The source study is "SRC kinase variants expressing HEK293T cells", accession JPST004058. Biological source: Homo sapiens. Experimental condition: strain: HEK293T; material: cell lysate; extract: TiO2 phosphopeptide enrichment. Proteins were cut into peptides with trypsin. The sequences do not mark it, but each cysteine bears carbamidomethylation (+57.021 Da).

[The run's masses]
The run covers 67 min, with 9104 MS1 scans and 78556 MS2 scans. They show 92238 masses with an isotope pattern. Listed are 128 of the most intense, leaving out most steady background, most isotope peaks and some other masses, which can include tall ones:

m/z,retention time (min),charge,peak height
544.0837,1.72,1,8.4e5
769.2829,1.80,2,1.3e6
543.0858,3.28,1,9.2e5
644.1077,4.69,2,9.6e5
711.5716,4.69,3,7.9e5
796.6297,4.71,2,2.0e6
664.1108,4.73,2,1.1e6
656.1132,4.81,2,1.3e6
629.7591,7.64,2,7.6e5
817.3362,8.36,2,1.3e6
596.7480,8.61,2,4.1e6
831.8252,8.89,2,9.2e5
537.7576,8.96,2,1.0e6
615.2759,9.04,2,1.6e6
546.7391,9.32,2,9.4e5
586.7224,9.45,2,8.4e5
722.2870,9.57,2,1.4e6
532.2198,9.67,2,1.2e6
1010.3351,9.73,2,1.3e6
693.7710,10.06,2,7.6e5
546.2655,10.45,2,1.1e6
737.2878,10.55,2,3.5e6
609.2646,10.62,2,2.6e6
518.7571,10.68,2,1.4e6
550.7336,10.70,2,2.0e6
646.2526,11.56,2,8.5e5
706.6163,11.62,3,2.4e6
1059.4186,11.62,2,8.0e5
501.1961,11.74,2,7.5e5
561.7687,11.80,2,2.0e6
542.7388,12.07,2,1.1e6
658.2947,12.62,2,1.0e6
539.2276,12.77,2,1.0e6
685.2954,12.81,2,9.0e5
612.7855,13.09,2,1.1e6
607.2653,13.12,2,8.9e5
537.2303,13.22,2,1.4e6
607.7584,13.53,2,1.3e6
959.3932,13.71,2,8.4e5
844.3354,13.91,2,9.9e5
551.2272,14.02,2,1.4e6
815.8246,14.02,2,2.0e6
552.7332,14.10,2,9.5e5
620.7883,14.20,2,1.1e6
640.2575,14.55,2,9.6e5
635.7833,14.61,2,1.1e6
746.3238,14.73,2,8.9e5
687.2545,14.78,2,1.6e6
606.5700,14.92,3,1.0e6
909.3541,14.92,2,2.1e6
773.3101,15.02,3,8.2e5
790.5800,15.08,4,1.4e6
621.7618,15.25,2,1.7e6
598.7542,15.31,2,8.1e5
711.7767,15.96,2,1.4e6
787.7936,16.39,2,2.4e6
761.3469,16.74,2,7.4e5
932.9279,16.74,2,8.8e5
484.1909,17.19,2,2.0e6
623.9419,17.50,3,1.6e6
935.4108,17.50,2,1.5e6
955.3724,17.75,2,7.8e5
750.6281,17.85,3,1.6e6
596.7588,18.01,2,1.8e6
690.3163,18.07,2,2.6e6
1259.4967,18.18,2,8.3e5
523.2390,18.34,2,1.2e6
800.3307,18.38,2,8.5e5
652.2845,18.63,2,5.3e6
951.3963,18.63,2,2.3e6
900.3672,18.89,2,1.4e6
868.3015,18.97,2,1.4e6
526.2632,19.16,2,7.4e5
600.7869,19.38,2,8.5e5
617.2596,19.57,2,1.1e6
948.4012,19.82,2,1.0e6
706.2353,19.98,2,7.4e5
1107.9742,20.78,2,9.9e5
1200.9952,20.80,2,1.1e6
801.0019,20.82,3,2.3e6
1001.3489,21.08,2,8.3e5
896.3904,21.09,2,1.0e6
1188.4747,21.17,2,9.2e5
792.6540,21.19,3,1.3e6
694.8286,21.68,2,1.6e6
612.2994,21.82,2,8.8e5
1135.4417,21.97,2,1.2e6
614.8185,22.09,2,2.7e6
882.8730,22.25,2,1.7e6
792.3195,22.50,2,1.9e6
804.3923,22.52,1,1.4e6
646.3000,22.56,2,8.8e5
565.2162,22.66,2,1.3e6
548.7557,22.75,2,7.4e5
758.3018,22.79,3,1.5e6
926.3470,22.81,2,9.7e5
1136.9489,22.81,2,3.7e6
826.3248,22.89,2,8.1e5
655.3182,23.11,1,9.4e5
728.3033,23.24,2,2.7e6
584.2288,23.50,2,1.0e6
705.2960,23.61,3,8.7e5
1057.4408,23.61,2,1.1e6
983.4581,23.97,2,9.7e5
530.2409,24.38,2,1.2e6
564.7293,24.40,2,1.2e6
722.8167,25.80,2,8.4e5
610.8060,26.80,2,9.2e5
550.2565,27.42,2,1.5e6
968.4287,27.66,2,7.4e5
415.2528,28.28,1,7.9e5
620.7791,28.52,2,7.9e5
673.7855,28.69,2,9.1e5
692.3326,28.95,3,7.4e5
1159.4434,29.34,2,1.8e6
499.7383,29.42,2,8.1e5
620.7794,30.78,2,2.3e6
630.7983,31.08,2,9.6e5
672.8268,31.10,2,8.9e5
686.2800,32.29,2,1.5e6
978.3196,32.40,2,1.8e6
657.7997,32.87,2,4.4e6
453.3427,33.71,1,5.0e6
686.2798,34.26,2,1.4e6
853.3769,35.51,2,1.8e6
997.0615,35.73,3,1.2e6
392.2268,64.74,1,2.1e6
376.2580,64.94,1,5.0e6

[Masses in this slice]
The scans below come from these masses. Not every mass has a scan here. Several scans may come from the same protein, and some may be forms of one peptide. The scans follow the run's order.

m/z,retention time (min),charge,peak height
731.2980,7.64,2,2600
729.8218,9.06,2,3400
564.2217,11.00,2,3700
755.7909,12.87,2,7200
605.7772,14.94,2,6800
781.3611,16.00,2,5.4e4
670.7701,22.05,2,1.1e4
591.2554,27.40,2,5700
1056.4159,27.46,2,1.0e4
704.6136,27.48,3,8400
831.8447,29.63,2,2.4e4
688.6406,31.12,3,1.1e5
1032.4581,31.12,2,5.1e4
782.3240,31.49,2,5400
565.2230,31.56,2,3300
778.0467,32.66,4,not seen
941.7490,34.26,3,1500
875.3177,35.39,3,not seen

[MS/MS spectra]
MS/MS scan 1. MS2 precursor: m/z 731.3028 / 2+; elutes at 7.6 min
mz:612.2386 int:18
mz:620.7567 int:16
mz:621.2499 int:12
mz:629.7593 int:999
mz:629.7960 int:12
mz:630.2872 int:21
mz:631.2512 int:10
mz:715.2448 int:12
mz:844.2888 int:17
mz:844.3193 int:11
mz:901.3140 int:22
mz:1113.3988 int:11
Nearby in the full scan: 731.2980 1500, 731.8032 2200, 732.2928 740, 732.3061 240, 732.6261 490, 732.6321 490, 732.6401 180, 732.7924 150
Top hit: VSKNDTEEES[Phospho]NK with an M+2 precursor
Conf.: 15%
Alternative assignments: VS[Phospho]KNDTEEESNK with an M+2 precursor (10%)
Source protein: Vezatin (VEZT, Q9HBM0), if the peptide is right
Peak annotations, taking the likeliest candidate: nothing assigned

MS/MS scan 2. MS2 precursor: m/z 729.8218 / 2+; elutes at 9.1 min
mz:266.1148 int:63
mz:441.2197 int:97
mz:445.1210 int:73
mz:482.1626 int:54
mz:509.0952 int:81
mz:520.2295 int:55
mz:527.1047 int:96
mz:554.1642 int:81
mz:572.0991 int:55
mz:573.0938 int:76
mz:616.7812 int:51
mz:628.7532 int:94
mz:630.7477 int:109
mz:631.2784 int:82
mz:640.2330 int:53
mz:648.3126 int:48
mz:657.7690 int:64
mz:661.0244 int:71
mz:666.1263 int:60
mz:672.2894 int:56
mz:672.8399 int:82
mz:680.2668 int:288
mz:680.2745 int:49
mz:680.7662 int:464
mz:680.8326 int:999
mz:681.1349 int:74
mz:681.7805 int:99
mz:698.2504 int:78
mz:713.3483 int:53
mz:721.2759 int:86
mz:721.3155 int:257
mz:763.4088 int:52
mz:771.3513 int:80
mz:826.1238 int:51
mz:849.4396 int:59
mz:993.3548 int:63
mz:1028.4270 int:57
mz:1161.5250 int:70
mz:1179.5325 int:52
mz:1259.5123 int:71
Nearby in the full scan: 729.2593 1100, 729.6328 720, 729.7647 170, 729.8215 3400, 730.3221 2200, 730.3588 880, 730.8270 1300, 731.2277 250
Top hit: AKS[Phospho]DESIKEEDK
Conf.: 50%
Alternative assignments: AKSDES[Phospho]IKEEDK (40%)
Source protein: DNA (cytosine-5)-methyltransferase 1 (DNMT1, P26358)
Peak annotations, taking the likeliest candidate: 482.1626 -> b4, 520.2295 -> y4, 648.3126 -> y5, 680.8326 -> precursor-H3PO4(2+), 698.2504 -> b6, 713.3483 -> b7-H3PO4, 721.3155 -> precursor-NH3(2+), 1161.5250 -> y10-H3PO4, 1259.5123 -> y10

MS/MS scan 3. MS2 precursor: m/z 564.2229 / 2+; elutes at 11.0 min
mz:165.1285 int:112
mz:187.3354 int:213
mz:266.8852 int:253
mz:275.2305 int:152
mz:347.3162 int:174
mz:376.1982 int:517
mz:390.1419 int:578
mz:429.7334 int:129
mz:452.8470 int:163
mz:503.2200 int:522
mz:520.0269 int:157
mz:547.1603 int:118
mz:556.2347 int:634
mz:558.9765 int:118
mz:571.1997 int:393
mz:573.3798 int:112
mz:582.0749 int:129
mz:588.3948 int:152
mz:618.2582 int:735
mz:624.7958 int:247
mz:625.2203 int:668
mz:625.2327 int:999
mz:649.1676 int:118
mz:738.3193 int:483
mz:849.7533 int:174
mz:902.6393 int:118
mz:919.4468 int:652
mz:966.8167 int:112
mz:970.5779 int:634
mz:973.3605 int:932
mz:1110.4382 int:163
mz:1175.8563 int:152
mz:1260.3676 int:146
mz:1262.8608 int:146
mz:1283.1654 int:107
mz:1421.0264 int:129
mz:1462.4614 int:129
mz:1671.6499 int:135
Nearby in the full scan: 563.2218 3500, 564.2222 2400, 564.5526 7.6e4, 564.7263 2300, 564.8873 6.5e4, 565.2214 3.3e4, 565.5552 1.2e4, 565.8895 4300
Top hit: no peptide assigned

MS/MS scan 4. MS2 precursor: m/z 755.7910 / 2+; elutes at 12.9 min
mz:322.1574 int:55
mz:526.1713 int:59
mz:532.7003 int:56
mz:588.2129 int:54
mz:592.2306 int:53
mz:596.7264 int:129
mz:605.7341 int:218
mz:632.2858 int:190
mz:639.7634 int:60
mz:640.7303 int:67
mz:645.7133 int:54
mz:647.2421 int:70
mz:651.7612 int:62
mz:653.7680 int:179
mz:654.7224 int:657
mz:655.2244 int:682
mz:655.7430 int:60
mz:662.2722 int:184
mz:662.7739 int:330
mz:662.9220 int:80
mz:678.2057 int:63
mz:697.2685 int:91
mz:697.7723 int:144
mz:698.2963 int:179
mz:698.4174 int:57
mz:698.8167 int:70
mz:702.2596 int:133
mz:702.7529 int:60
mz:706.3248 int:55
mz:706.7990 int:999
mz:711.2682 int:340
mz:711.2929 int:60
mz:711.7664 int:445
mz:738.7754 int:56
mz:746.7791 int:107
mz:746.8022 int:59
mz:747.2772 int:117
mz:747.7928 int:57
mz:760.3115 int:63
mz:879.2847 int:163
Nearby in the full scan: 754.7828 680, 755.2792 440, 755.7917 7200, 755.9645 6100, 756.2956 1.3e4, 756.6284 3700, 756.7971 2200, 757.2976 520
Top hit: HS[Phospho]DSKEDDGQEIA
Conf.: 45%
Alternative assignments: HSDS[Phospho]KEDDGQEIA (40%)
Source protein: CD276 antigen (CD276, Q5ZPR3)
Peak annotations, taking the likeliest candidate: 526.1713 -> b9(2+), 605.7341 -> b11-H3PO4(2+), 632.2858 -> y6, 645.7133 -> b11-H2O(2+), 654.7224 -> b11(2+), 655.2244 -> b11(2+) M+1, 662.2722 -> b12-H3PO4(2+), 702.2596 -> b12-H2O(2+), 702.7529 -> b12-NH3(2+), 706.7990 -> precursor-H3PO4(2+), 711.2682 -> b12(2+), 711.7664 -> b12(2+) M+1, 746.7791 -> precursor-H2O(2+), 747.2772 -> precursor-NH3(2+), 879.2847 -> b7

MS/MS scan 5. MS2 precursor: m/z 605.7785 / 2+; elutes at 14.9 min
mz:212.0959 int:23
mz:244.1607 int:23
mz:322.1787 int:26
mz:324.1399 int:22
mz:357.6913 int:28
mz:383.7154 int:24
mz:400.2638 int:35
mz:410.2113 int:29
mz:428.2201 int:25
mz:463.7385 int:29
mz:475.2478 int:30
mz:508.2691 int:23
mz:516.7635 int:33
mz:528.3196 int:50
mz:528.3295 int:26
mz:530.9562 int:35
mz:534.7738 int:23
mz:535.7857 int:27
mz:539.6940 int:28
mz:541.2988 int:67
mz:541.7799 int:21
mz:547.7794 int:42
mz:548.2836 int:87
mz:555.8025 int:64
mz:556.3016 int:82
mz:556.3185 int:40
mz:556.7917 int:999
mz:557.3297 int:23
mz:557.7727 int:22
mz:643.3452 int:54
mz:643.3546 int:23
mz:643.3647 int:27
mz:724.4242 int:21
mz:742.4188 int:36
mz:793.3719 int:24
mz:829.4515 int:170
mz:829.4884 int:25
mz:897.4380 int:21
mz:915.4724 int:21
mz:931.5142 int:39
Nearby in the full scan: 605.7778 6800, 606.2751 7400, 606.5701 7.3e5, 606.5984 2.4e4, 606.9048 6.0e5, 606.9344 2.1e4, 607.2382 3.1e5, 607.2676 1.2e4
Top hit: [Acetyl]-S[Phospho]ATSVDQRPK
Conf.: 80%
Alternative assignments: [Acetyl]-SAT[Phospho]SVDQRPK (15%)
Source protein: YTH domain-containing family protein 3 (YTHDF3, Q7Z739)
Peak annotations, taking the likeliest candidate: 322.1787 -> y5(2+), 400.2638 -> y3, 528.3295 -> y4, 556.7917 -> precursor-H3PO4(2+), 643.3546 -> y5, 724.4242 -> y6-H2O, 742.4188 -> y6, 829.4515 -> y7

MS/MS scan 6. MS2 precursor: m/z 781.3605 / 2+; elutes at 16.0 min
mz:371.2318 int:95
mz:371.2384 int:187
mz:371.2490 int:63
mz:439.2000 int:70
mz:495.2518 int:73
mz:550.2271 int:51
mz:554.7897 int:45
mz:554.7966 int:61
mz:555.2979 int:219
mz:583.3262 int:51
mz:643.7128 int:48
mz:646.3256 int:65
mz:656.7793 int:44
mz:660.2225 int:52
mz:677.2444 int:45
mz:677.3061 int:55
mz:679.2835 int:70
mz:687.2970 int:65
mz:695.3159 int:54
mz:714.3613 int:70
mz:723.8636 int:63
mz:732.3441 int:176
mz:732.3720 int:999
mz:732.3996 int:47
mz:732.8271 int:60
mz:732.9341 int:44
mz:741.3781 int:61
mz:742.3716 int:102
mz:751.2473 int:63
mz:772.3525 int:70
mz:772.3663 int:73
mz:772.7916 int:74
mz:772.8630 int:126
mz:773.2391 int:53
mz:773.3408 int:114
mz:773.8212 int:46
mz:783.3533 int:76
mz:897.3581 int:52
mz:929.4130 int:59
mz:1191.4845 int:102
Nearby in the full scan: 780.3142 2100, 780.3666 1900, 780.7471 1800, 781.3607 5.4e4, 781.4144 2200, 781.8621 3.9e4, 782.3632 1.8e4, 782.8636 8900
Top hit: TANS[Phospho]PGSGARPDPVR
Conf.: 85%
Alternative assignments: none
Source protein: Probable ATP-dependent RNA helicase DDX10 (DDX10, Q13206)
Peak annotations: 371.2384 -> y3, 554.7966 -> y11(2+), 583.3262 -> y5, 646.3256 -> y13-H3PO4(2+), 695.3159 -> y13(2+), 732.3720 -> precursor-H3PO4(2+), 772.3525 -> precursor-H2O(2+), 1191.4845 -> b12

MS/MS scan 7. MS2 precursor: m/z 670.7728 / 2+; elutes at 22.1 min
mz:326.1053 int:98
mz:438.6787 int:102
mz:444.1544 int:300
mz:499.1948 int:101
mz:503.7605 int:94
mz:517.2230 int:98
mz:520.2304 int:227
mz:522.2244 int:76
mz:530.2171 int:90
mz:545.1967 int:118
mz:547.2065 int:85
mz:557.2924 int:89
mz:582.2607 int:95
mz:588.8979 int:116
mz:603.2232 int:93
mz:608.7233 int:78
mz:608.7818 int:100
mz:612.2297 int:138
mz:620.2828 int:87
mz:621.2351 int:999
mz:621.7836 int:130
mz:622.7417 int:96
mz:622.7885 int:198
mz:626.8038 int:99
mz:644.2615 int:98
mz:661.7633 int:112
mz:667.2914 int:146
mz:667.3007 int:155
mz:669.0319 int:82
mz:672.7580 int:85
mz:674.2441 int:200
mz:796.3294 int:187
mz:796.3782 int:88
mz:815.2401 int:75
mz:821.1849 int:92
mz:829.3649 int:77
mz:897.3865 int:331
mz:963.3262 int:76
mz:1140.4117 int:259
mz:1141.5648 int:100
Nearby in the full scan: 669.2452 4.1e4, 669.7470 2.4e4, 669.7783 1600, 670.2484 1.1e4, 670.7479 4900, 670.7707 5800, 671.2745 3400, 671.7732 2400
Top hit: VTY[Phospho]TEFCQGR
Conf.: 99%
Alternative assignments: none
Source protein: RNA N(6)-adenosine-methyltransferase METTL16 (METTL16, Q86W50)
Peak annotations: 444.1544 -> b3, 520.2304 -> y4, 545.1967 -> b4, 612.2297 -> y9-H2O(2+), 621.2351 -> y9(2+), 621.7836 -> precursor-H3PO4(2+), 661.7633 -> precursor-H2O(2+), 667.3007 -> y5, 674.2441 -> b5, 796.3294 -> y6, 897.3865 -> y7, 963.3262 -> b7-H2O, 1140.4117 -> y8

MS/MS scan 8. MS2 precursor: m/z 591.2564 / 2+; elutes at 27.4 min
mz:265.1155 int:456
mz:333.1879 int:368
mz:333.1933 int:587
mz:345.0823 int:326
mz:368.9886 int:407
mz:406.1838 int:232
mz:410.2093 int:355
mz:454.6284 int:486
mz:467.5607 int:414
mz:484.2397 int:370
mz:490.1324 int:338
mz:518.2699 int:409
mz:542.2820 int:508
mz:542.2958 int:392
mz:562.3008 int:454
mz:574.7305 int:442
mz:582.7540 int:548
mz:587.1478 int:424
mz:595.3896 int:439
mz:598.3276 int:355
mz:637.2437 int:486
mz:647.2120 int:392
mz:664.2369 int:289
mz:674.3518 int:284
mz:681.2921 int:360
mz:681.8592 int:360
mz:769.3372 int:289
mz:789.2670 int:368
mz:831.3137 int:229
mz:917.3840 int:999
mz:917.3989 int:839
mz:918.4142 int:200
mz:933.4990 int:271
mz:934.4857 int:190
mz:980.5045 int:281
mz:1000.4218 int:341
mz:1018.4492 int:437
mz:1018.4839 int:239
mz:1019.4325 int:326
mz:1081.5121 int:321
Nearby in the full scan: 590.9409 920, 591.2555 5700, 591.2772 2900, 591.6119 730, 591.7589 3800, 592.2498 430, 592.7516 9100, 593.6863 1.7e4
Top hit: YTY[Phospho]GVNAWK
Conf.: 99%
Alternative assignments: none
Source protein: Zinc finger MYM-type protein 2 (ZMYM2, Q9UBW7)
Peak annotations: 265.1155 -> b2, 333.1933 -> y2, 490.1324 -> b3-H2O, 518.2699 -> y4, 664.2369 -> b5, 674.3518 -> y6, 831.3137 -> b7-H2O, 917.3989 -> y7, 1000.4218 -> y8-H2O, 1018.4492 -> y8

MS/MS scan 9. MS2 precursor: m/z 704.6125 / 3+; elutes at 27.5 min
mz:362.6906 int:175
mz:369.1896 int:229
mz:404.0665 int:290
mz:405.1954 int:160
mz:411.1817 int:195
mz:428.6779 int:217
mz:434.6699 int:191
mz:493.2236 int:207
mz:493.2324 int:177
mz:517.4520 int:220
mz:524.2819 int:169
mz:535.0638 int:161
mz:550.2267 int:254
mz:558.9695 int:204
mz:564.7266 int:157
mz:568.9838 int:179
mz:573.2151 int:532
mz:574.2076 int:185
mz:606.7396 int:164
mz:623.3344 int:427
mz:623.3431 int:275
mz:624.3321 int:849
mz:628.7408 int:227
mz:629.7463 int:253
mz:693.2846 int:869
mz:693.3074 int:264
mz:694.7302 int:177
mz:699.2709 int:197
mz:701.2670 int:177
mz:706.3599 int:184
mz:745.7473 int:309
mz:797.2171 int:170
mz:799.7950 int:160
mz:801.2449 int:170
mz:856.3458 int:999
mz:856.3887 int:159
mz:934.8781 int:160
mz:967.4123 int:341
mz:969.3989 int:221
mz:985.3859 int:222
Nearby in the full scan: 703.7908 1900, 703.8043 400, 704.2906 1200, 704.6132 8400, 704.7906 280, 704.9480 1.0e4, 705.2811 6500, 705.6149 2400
Top hit: LHCIVTY[Phospho]CEYCQEEK
Conf.: 98%
Alternative assignments: none
Source protein: Zinc finger MYM-type protein 2 (ZMYM2, Q9UBW7)
Peak annotations: 362.6906 -> b6(2+), 404.0665 -> Y[Phospho]C internal, 405.1954 -> y3, 411.1817 -> b3, 428.6779 -> y6(2+), 573.2151 -> y8(2+), 623.3344 -> b5, 628.7408 -> b9(2+), 693.2846 -> y5, 694.7302 -> y9(2+), 701.2670 -> b10-H2O(2+), 706.3599 -> b6-H2O, 856.3458 -> y6, 967.4123 -> b7, 985.3859 -> y7

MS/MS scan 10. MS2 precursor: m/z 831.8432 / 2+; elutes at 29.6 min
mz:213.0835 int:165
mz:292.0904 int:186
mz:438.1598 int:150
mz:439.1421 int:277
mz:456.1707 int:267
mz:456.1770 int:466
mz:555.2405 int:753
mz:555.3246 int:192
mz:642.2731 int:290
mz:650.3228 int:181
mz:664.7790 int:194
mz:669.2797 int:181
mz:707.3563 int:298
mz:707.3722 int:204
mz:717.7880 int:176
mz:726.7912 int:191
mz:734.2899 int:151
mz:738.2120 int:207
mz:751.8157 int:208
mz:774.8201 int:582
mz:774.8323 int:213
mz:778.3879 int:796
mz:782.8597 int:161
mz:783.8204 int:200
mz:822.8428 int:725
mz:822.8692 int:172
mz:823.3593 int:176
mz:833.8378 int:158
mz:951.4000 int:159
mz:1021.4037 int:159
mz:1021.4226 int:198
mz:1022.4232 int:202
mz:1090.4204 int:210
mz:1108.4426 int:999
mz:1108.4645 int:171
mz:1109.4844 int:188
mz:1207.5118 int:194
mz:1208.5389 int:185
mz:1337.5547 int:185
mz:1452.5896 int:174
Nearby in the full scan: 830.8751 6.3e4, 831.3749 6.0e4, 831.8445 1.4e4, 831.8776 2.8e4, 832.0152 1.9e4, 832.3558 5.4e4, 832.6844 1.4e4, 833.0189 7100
Top hit: NPDEVSY[Phospho]AGDNFVR
Conf.: 99%
Alternative assignments: none
Source protein: Pre-mRNA-splicing factor SLU7 (SLU7, O95391)
Peak annotations: 438.1598 -> b4-H2O, 439.1421 -> b4-NH3, 456.1707 -> b4, 555.2405 -> b5, 642.2731 -> b6, 650.3228 -> y5, 707.3563 -> y6, 717.7880 -> y12-NH3(2+), 774.8201 -> y13(2+), 778.3879 -> y7, 782.8597 -> precursor-H3PO4(2+), 822.8428 -> precursor-H2O(2+), 1021.4226 -> y8, 1022.4232 -> y8 M+1, 1090.4204 -> y9-H2O, 1108.4426 -> y9, 1207.5118 -> y10

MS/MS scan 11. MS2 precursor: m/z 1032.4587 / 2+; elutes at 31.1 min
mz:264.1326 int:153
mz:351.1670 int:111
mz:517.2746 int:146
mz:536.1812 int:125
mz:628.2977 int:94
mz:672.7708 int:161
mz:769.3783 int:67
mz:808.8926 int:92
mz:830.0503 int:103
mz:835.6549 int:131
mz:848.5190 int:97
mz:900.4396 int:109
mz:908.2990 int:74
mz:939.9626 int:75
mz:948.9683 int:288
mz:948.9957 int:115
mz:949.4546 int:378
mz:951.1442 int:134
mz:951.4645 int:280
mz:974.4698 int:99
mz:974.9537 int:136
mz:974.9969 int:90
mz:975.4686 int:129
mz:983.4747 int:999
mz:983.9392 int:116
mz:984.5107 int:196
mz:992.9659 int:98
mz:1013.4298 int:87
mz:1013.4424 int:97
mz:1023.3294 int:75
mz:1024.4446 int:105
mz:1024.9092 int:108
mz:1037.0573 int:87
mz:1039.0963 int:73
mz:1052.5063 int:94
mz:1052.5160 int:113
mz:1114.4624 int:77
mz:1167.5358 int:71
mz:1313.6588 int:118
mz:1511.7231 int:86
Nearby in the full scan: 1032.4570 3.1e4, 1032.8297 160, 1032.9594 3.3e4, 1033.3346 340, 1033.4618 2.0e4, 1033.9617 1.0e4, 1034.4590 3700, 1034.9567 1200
Top hit: S[Phospho]PPSSSEIFTPAHEENVR
Conf.: 85%
Alternative assignments: none
Source protein: Mapk-regulated corepressor-interacting protein 1 (MCRIP1, C9JLW8)
Peak annotations: 264.1326 -> b3-H3PO4, 351.1670 -> b4-H3PO4, 517.2746 -> y4, 536.1812 -> b5, 628.2977 -> y5-H2O, 900.4396 -> y16(2+), 939.9626 -> y17-H2O(2+), 948.9683 -> y17(2+), 951.4645 -> y8, 983.4747 -> precursor-H3PO4(2+), 1052.5160 -> y9, 1511.7231 -> y13-NH3

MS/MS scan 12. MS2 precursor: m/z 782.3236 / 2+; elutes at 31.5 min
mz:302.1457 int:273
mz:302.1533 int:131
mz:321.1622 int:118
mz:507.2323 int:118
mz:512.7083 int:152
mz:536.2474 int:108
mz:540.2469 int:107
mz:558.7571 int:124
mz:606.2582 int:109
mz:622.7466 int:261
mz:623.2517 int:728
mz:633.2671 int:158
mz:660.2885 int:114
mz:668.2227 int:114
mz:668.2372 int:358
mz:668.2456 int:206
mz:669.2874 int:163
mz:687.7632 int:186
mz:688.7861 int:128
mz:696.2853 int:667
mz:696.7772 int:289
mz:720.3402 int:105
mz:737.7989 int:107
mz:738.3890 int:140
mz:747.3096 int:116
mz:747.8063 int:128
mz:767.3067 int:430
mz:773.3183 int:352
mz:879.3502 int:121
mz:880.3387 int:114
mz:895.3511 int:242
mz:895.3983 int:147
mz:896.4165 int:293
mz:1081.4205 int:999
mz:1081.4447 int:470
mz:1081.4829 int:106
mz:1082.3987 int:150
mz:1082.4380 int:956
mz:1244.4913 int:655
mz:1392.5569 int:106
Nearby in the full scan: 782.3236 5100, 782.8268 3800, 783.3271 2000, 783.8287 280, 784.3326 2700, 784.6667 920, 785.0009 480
Top hit: ATFYGEQVDY[Phospho]YK
Conf.: 85%
Alternative assignments: ATFYGEQVDYY[Phospho]K (10%)
Source protein: Ras GTPase-activating-like protein IQGAP1 (IQGAP1, P46940)
Peak annotations, taking the likeliest candidate: 302.1533 -> b3-H2O, 512.7083 -> y7(2+), 540.2469 -> b5, 622.7466 -> y9(2+), 668.2372 -> y4, 669.2874 -> b6, 687.7632 -> y10-NH3(2+), 696.2853 -> y10(2+), 737.7989 -> y11-H2O(2+), 767.3067 -> y5, 773.3183 -> precursor-H2O(2+), 895.3511 -> y6, 896.4165 -> b8, 1081.4205 -> y8, 1244.4913 -> y9

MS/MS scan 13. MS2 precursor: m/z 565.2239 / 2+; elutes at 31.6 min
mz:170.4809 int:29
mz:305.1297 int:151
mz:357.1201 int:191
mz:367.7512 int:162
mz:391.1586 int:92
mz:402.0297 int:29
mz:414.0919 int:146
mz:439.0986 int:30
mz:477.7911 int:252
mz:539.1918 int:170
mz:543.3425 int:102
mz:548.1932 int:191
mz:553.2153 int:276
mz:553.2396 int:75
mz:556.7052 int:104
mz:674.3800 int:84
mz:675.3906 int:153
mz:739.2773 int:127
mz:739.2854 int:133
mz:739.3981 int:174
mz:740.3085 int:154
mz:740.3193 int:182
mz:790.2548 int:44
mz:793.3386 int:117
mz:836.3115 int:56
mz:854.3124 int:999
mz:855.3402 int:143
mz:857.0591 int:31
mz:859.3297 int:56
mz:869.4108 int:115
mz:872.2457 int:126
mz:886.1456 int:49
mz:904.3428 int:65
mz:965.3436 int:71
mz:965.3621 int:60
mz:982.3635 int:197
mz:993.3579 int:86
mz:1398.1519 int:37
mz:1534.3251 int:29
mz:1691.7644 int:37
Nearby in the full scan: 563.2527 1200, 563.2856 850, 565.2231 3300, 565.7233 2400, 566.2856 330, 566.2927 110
Top hit: FQDWY[Phospho]YK
Conf.: 55%
Alternative assignments: FQDWYY[Phospho]K (40%)
Source protein: Zinc finger MYM-type protein 2 (ZMYM2, Q9UBW7)
Peak annotations, taking the likeliest candidate: 391.1586 -> b3, 553.2153 -> y3, 556.7052 -> precursor-NH3(2+), 739.2854 -> y4, 836.3115 -> y5-H2O, 854.3124 -> y5, 965.3436 -> y6-NH3, 982.3635 -> y6

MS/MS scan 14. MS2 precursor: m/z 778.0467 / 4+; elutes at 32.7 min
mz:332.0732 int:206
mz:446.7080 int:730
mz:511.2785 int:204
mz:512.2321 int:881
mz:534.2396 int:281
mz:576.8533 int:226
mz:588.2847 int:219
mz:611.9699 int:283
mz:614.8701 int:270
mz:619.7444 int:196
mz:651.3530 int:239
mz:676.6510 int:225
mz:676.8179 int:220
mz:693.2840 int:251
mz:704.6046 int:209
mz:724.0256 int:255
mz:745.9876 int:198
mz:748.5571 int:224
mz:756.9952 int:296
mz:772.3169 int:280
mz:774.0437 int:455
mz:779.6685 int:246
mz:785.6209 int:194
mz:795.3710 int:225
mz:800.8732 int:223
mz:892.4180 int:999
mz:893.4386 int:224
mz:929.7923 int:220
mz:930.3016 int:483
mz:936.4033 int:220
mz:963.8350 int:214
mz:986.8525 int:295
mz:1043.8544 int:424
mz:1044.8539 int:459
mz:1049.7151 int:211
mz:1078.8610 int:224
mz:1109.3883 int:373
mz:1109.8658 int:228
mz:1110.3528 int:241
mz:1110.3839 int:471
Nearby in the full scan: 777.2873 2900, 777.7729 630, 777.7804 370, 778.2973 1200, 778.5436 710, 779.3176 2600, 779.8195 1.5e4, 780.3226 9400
Top hit: DHNSEDEDEDKY[Phospho]ADDIDMPGQNFDSK
Conf.: 55%
Alternative assignments: none
Source protein: Pre-mRNA-splicing factor SLU7 (SLU7, O95391), if the peptide is right
Peak annotations: 446.7080 -> y8(2+), 512.2321 -> y9(2+), 795.3710 -> y7, 892.4180 -> y8, 929.7923 -> b15(2+), 930.3016 -> b15(2+) M+1, 1043.8544 -> b17(2+), 1109.3883 -> b18(2+)

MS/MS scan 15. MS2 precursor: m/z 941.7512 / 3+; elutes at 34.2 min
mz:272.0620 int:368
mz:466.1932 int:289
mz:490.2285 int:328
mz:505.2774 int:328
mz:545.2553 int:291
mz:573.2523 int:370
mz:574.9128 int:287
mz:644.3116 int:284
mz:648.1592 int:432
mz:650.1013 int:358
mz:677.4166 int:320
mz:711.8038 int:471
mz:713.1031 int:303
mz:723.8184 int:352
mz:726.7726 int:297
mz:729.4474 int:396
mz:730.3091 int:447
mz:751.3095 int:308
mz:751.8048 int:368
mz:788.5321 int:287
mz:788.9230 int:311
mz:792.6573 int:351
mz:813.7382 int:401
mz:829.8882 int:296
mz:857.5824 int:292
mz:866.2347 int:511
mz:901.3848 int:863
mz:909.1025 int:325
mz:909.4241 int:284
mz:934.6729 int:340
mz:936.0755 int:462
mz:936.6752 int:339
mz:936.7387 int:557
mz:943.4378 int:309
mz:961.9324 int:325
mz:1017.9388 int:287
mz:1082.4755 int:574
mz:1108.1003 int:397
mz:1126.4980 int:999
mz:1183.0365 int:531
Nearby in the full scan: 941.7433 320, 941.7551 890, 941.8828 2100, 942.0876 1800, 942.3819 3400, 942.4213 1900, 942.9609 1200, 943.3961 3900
Top hit: ATDGDLAQEPGPGLTFEDSGNPKS[Phospho]PDK
Conf.: 45%
Alternative assignments: ATDGDLAQEPGPGLTFEDS[Phospho]GNPKSPDK (10%)
Source protein: Trinucleotide repeat-containing gene 18 protein (TNRC18, O15417), if the peptide is right
Peak annotations, taking the likeliest candidate: 545.2553 -> a6, 573.2523 -> b6, 751.3095 -> y13(2+), 751.8048 -> y13(2+) M+1, 901.3848 -> b9, 909.1025 -> precursor-H3PO4(3+), 936.0755 -> precursor-NH3(3+), 961.9324 -> y18(2+), 1017.9388 -> y19-NH3(2+)

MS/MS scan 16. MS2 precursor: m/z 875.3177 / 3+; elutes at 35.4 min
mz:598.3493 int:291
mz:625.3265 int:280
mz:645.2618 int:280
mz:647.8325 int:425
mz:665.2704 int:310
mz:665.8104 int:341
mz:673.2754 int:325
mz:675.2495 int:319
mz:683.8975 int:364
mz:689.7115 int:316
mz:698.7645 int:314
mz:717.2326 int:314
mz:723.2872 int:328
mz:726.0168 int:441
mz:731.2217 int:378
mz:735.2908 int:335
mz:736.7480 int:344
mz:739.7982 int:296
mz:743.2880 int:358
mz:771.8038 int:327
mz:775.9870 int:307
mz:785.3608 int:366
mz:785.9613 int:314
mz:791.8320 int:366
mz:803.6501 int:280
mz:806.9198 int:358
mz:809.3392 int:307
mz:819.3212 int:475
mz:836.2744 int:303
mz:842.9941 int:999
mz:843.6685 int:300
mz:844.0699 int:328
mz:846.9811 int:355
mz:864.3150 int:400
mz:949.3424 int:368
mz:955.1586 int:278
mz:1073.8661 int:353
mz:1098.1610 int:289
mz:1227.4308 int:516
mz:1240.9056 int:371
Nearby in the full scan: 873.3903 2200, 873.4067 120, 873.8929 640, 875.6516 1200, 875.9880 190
Top hit: AVSGYQSHDDSS[Phospho]DNS[Phospho]ECSFPFK
Conf.: 10%
Alternative assignments: AVSGY[Phospho]QSHDDSSDNS[Phospho]ECSFPFK (10%); AVSGYQS[Phospho]HDDSSDNS[Phospho]ECSFPFK (10%); AVSGYQSHDDS[Phospho]SDNS[Phospho]ECSFPFK (5%)
Source protein: Zinc finger MYM-type protein 2 (ZMYM2, Q9UBW7), if the peptide is right
Peak annotations, taking the likeliest candidate: 625.3265 -> y5, 723.2872 -> b14-H3PO4(2+), 785.3608 -> y6, 1073.8661 -> y17(2+), 1227.4308 -> y20(2+)

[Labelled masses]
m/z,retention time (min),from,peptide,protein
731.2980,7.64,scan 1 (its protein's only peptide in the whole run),VSKNDTEEES[Phospho]NK with an M+2 precursor (only a guess),"VEZT, if the peptide is right (rests on one peptide)"
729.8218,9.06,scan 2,AKS[Phospho]DESIKEEDK (site uncertain),DNMT1
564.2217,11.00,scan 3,unlabelled,-
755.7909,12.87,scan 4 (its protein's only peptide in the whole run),HS[Phospho]DSKEDDGQEIA (site uncertain),CD276 (rests on one peptide)
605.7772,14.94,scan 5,[Acetyl]-S[Phospho]ATSVDQRPK (site uncertain),YTHDF3
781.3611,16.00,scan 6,TANS[Phospho]PGSGARPDPVR,DDX10
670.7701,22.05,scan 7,VTY[Phospho]TEFCQGR,METTL16
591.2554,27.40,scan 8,YTY[Phospho]GVNAWK,ZMYM2
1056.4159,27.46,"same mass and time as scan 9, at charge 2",LHCIVTY[Phospho]CEYCQEEK,ZMYM2
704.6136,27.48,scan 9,LHCIVTY[Phospho]CEYCQEEK,ZMYM2
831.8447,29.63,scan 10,NPDEVSY[Phospho]AGDNFVR,SLU7
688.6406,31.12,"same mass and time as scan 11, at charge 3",S[Phospho]PPSSSEIFTPAHEENVR,MCRIP1
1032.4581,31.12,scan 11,S[Phospho]PPSSSEIFTPAHEENVR,MCRIP1
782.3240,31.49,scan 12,ATFYGEQVDY[Phospho]YK (site uncertain),IQGAP1
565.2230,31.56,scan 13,FQDWY[Phospho]YK (site uncertain),ZMYM2
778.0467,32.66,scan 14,DHNSEDEDEDKY[Phospho]ADDIDMPGQNFDSK (uncertain),"SLU7, if the peptide is right"
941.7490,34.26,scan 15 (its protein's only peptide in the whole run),ATDGDLAQEPGPGLTFEDSGNPKS[Phospho]PDK (only a guess),"TNRC18, if the peptide is right (rests on one peptide)"
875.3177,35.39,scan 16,AVSGYQSHDDSS[Phospho]DNS[Phospho]ECSFPFK (only a guess),"ZMYM2, if the peptide is right"

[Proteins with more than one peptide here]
- Scans 8, 9 and 13: 3 peptides of Zinc finger MYM-type protein 2 (ZMYM2, Q9UBW7). These scans cover residues 674-688, 758-764 and 1072-1080 of its 1377 residues. Scan 16 may belong here too.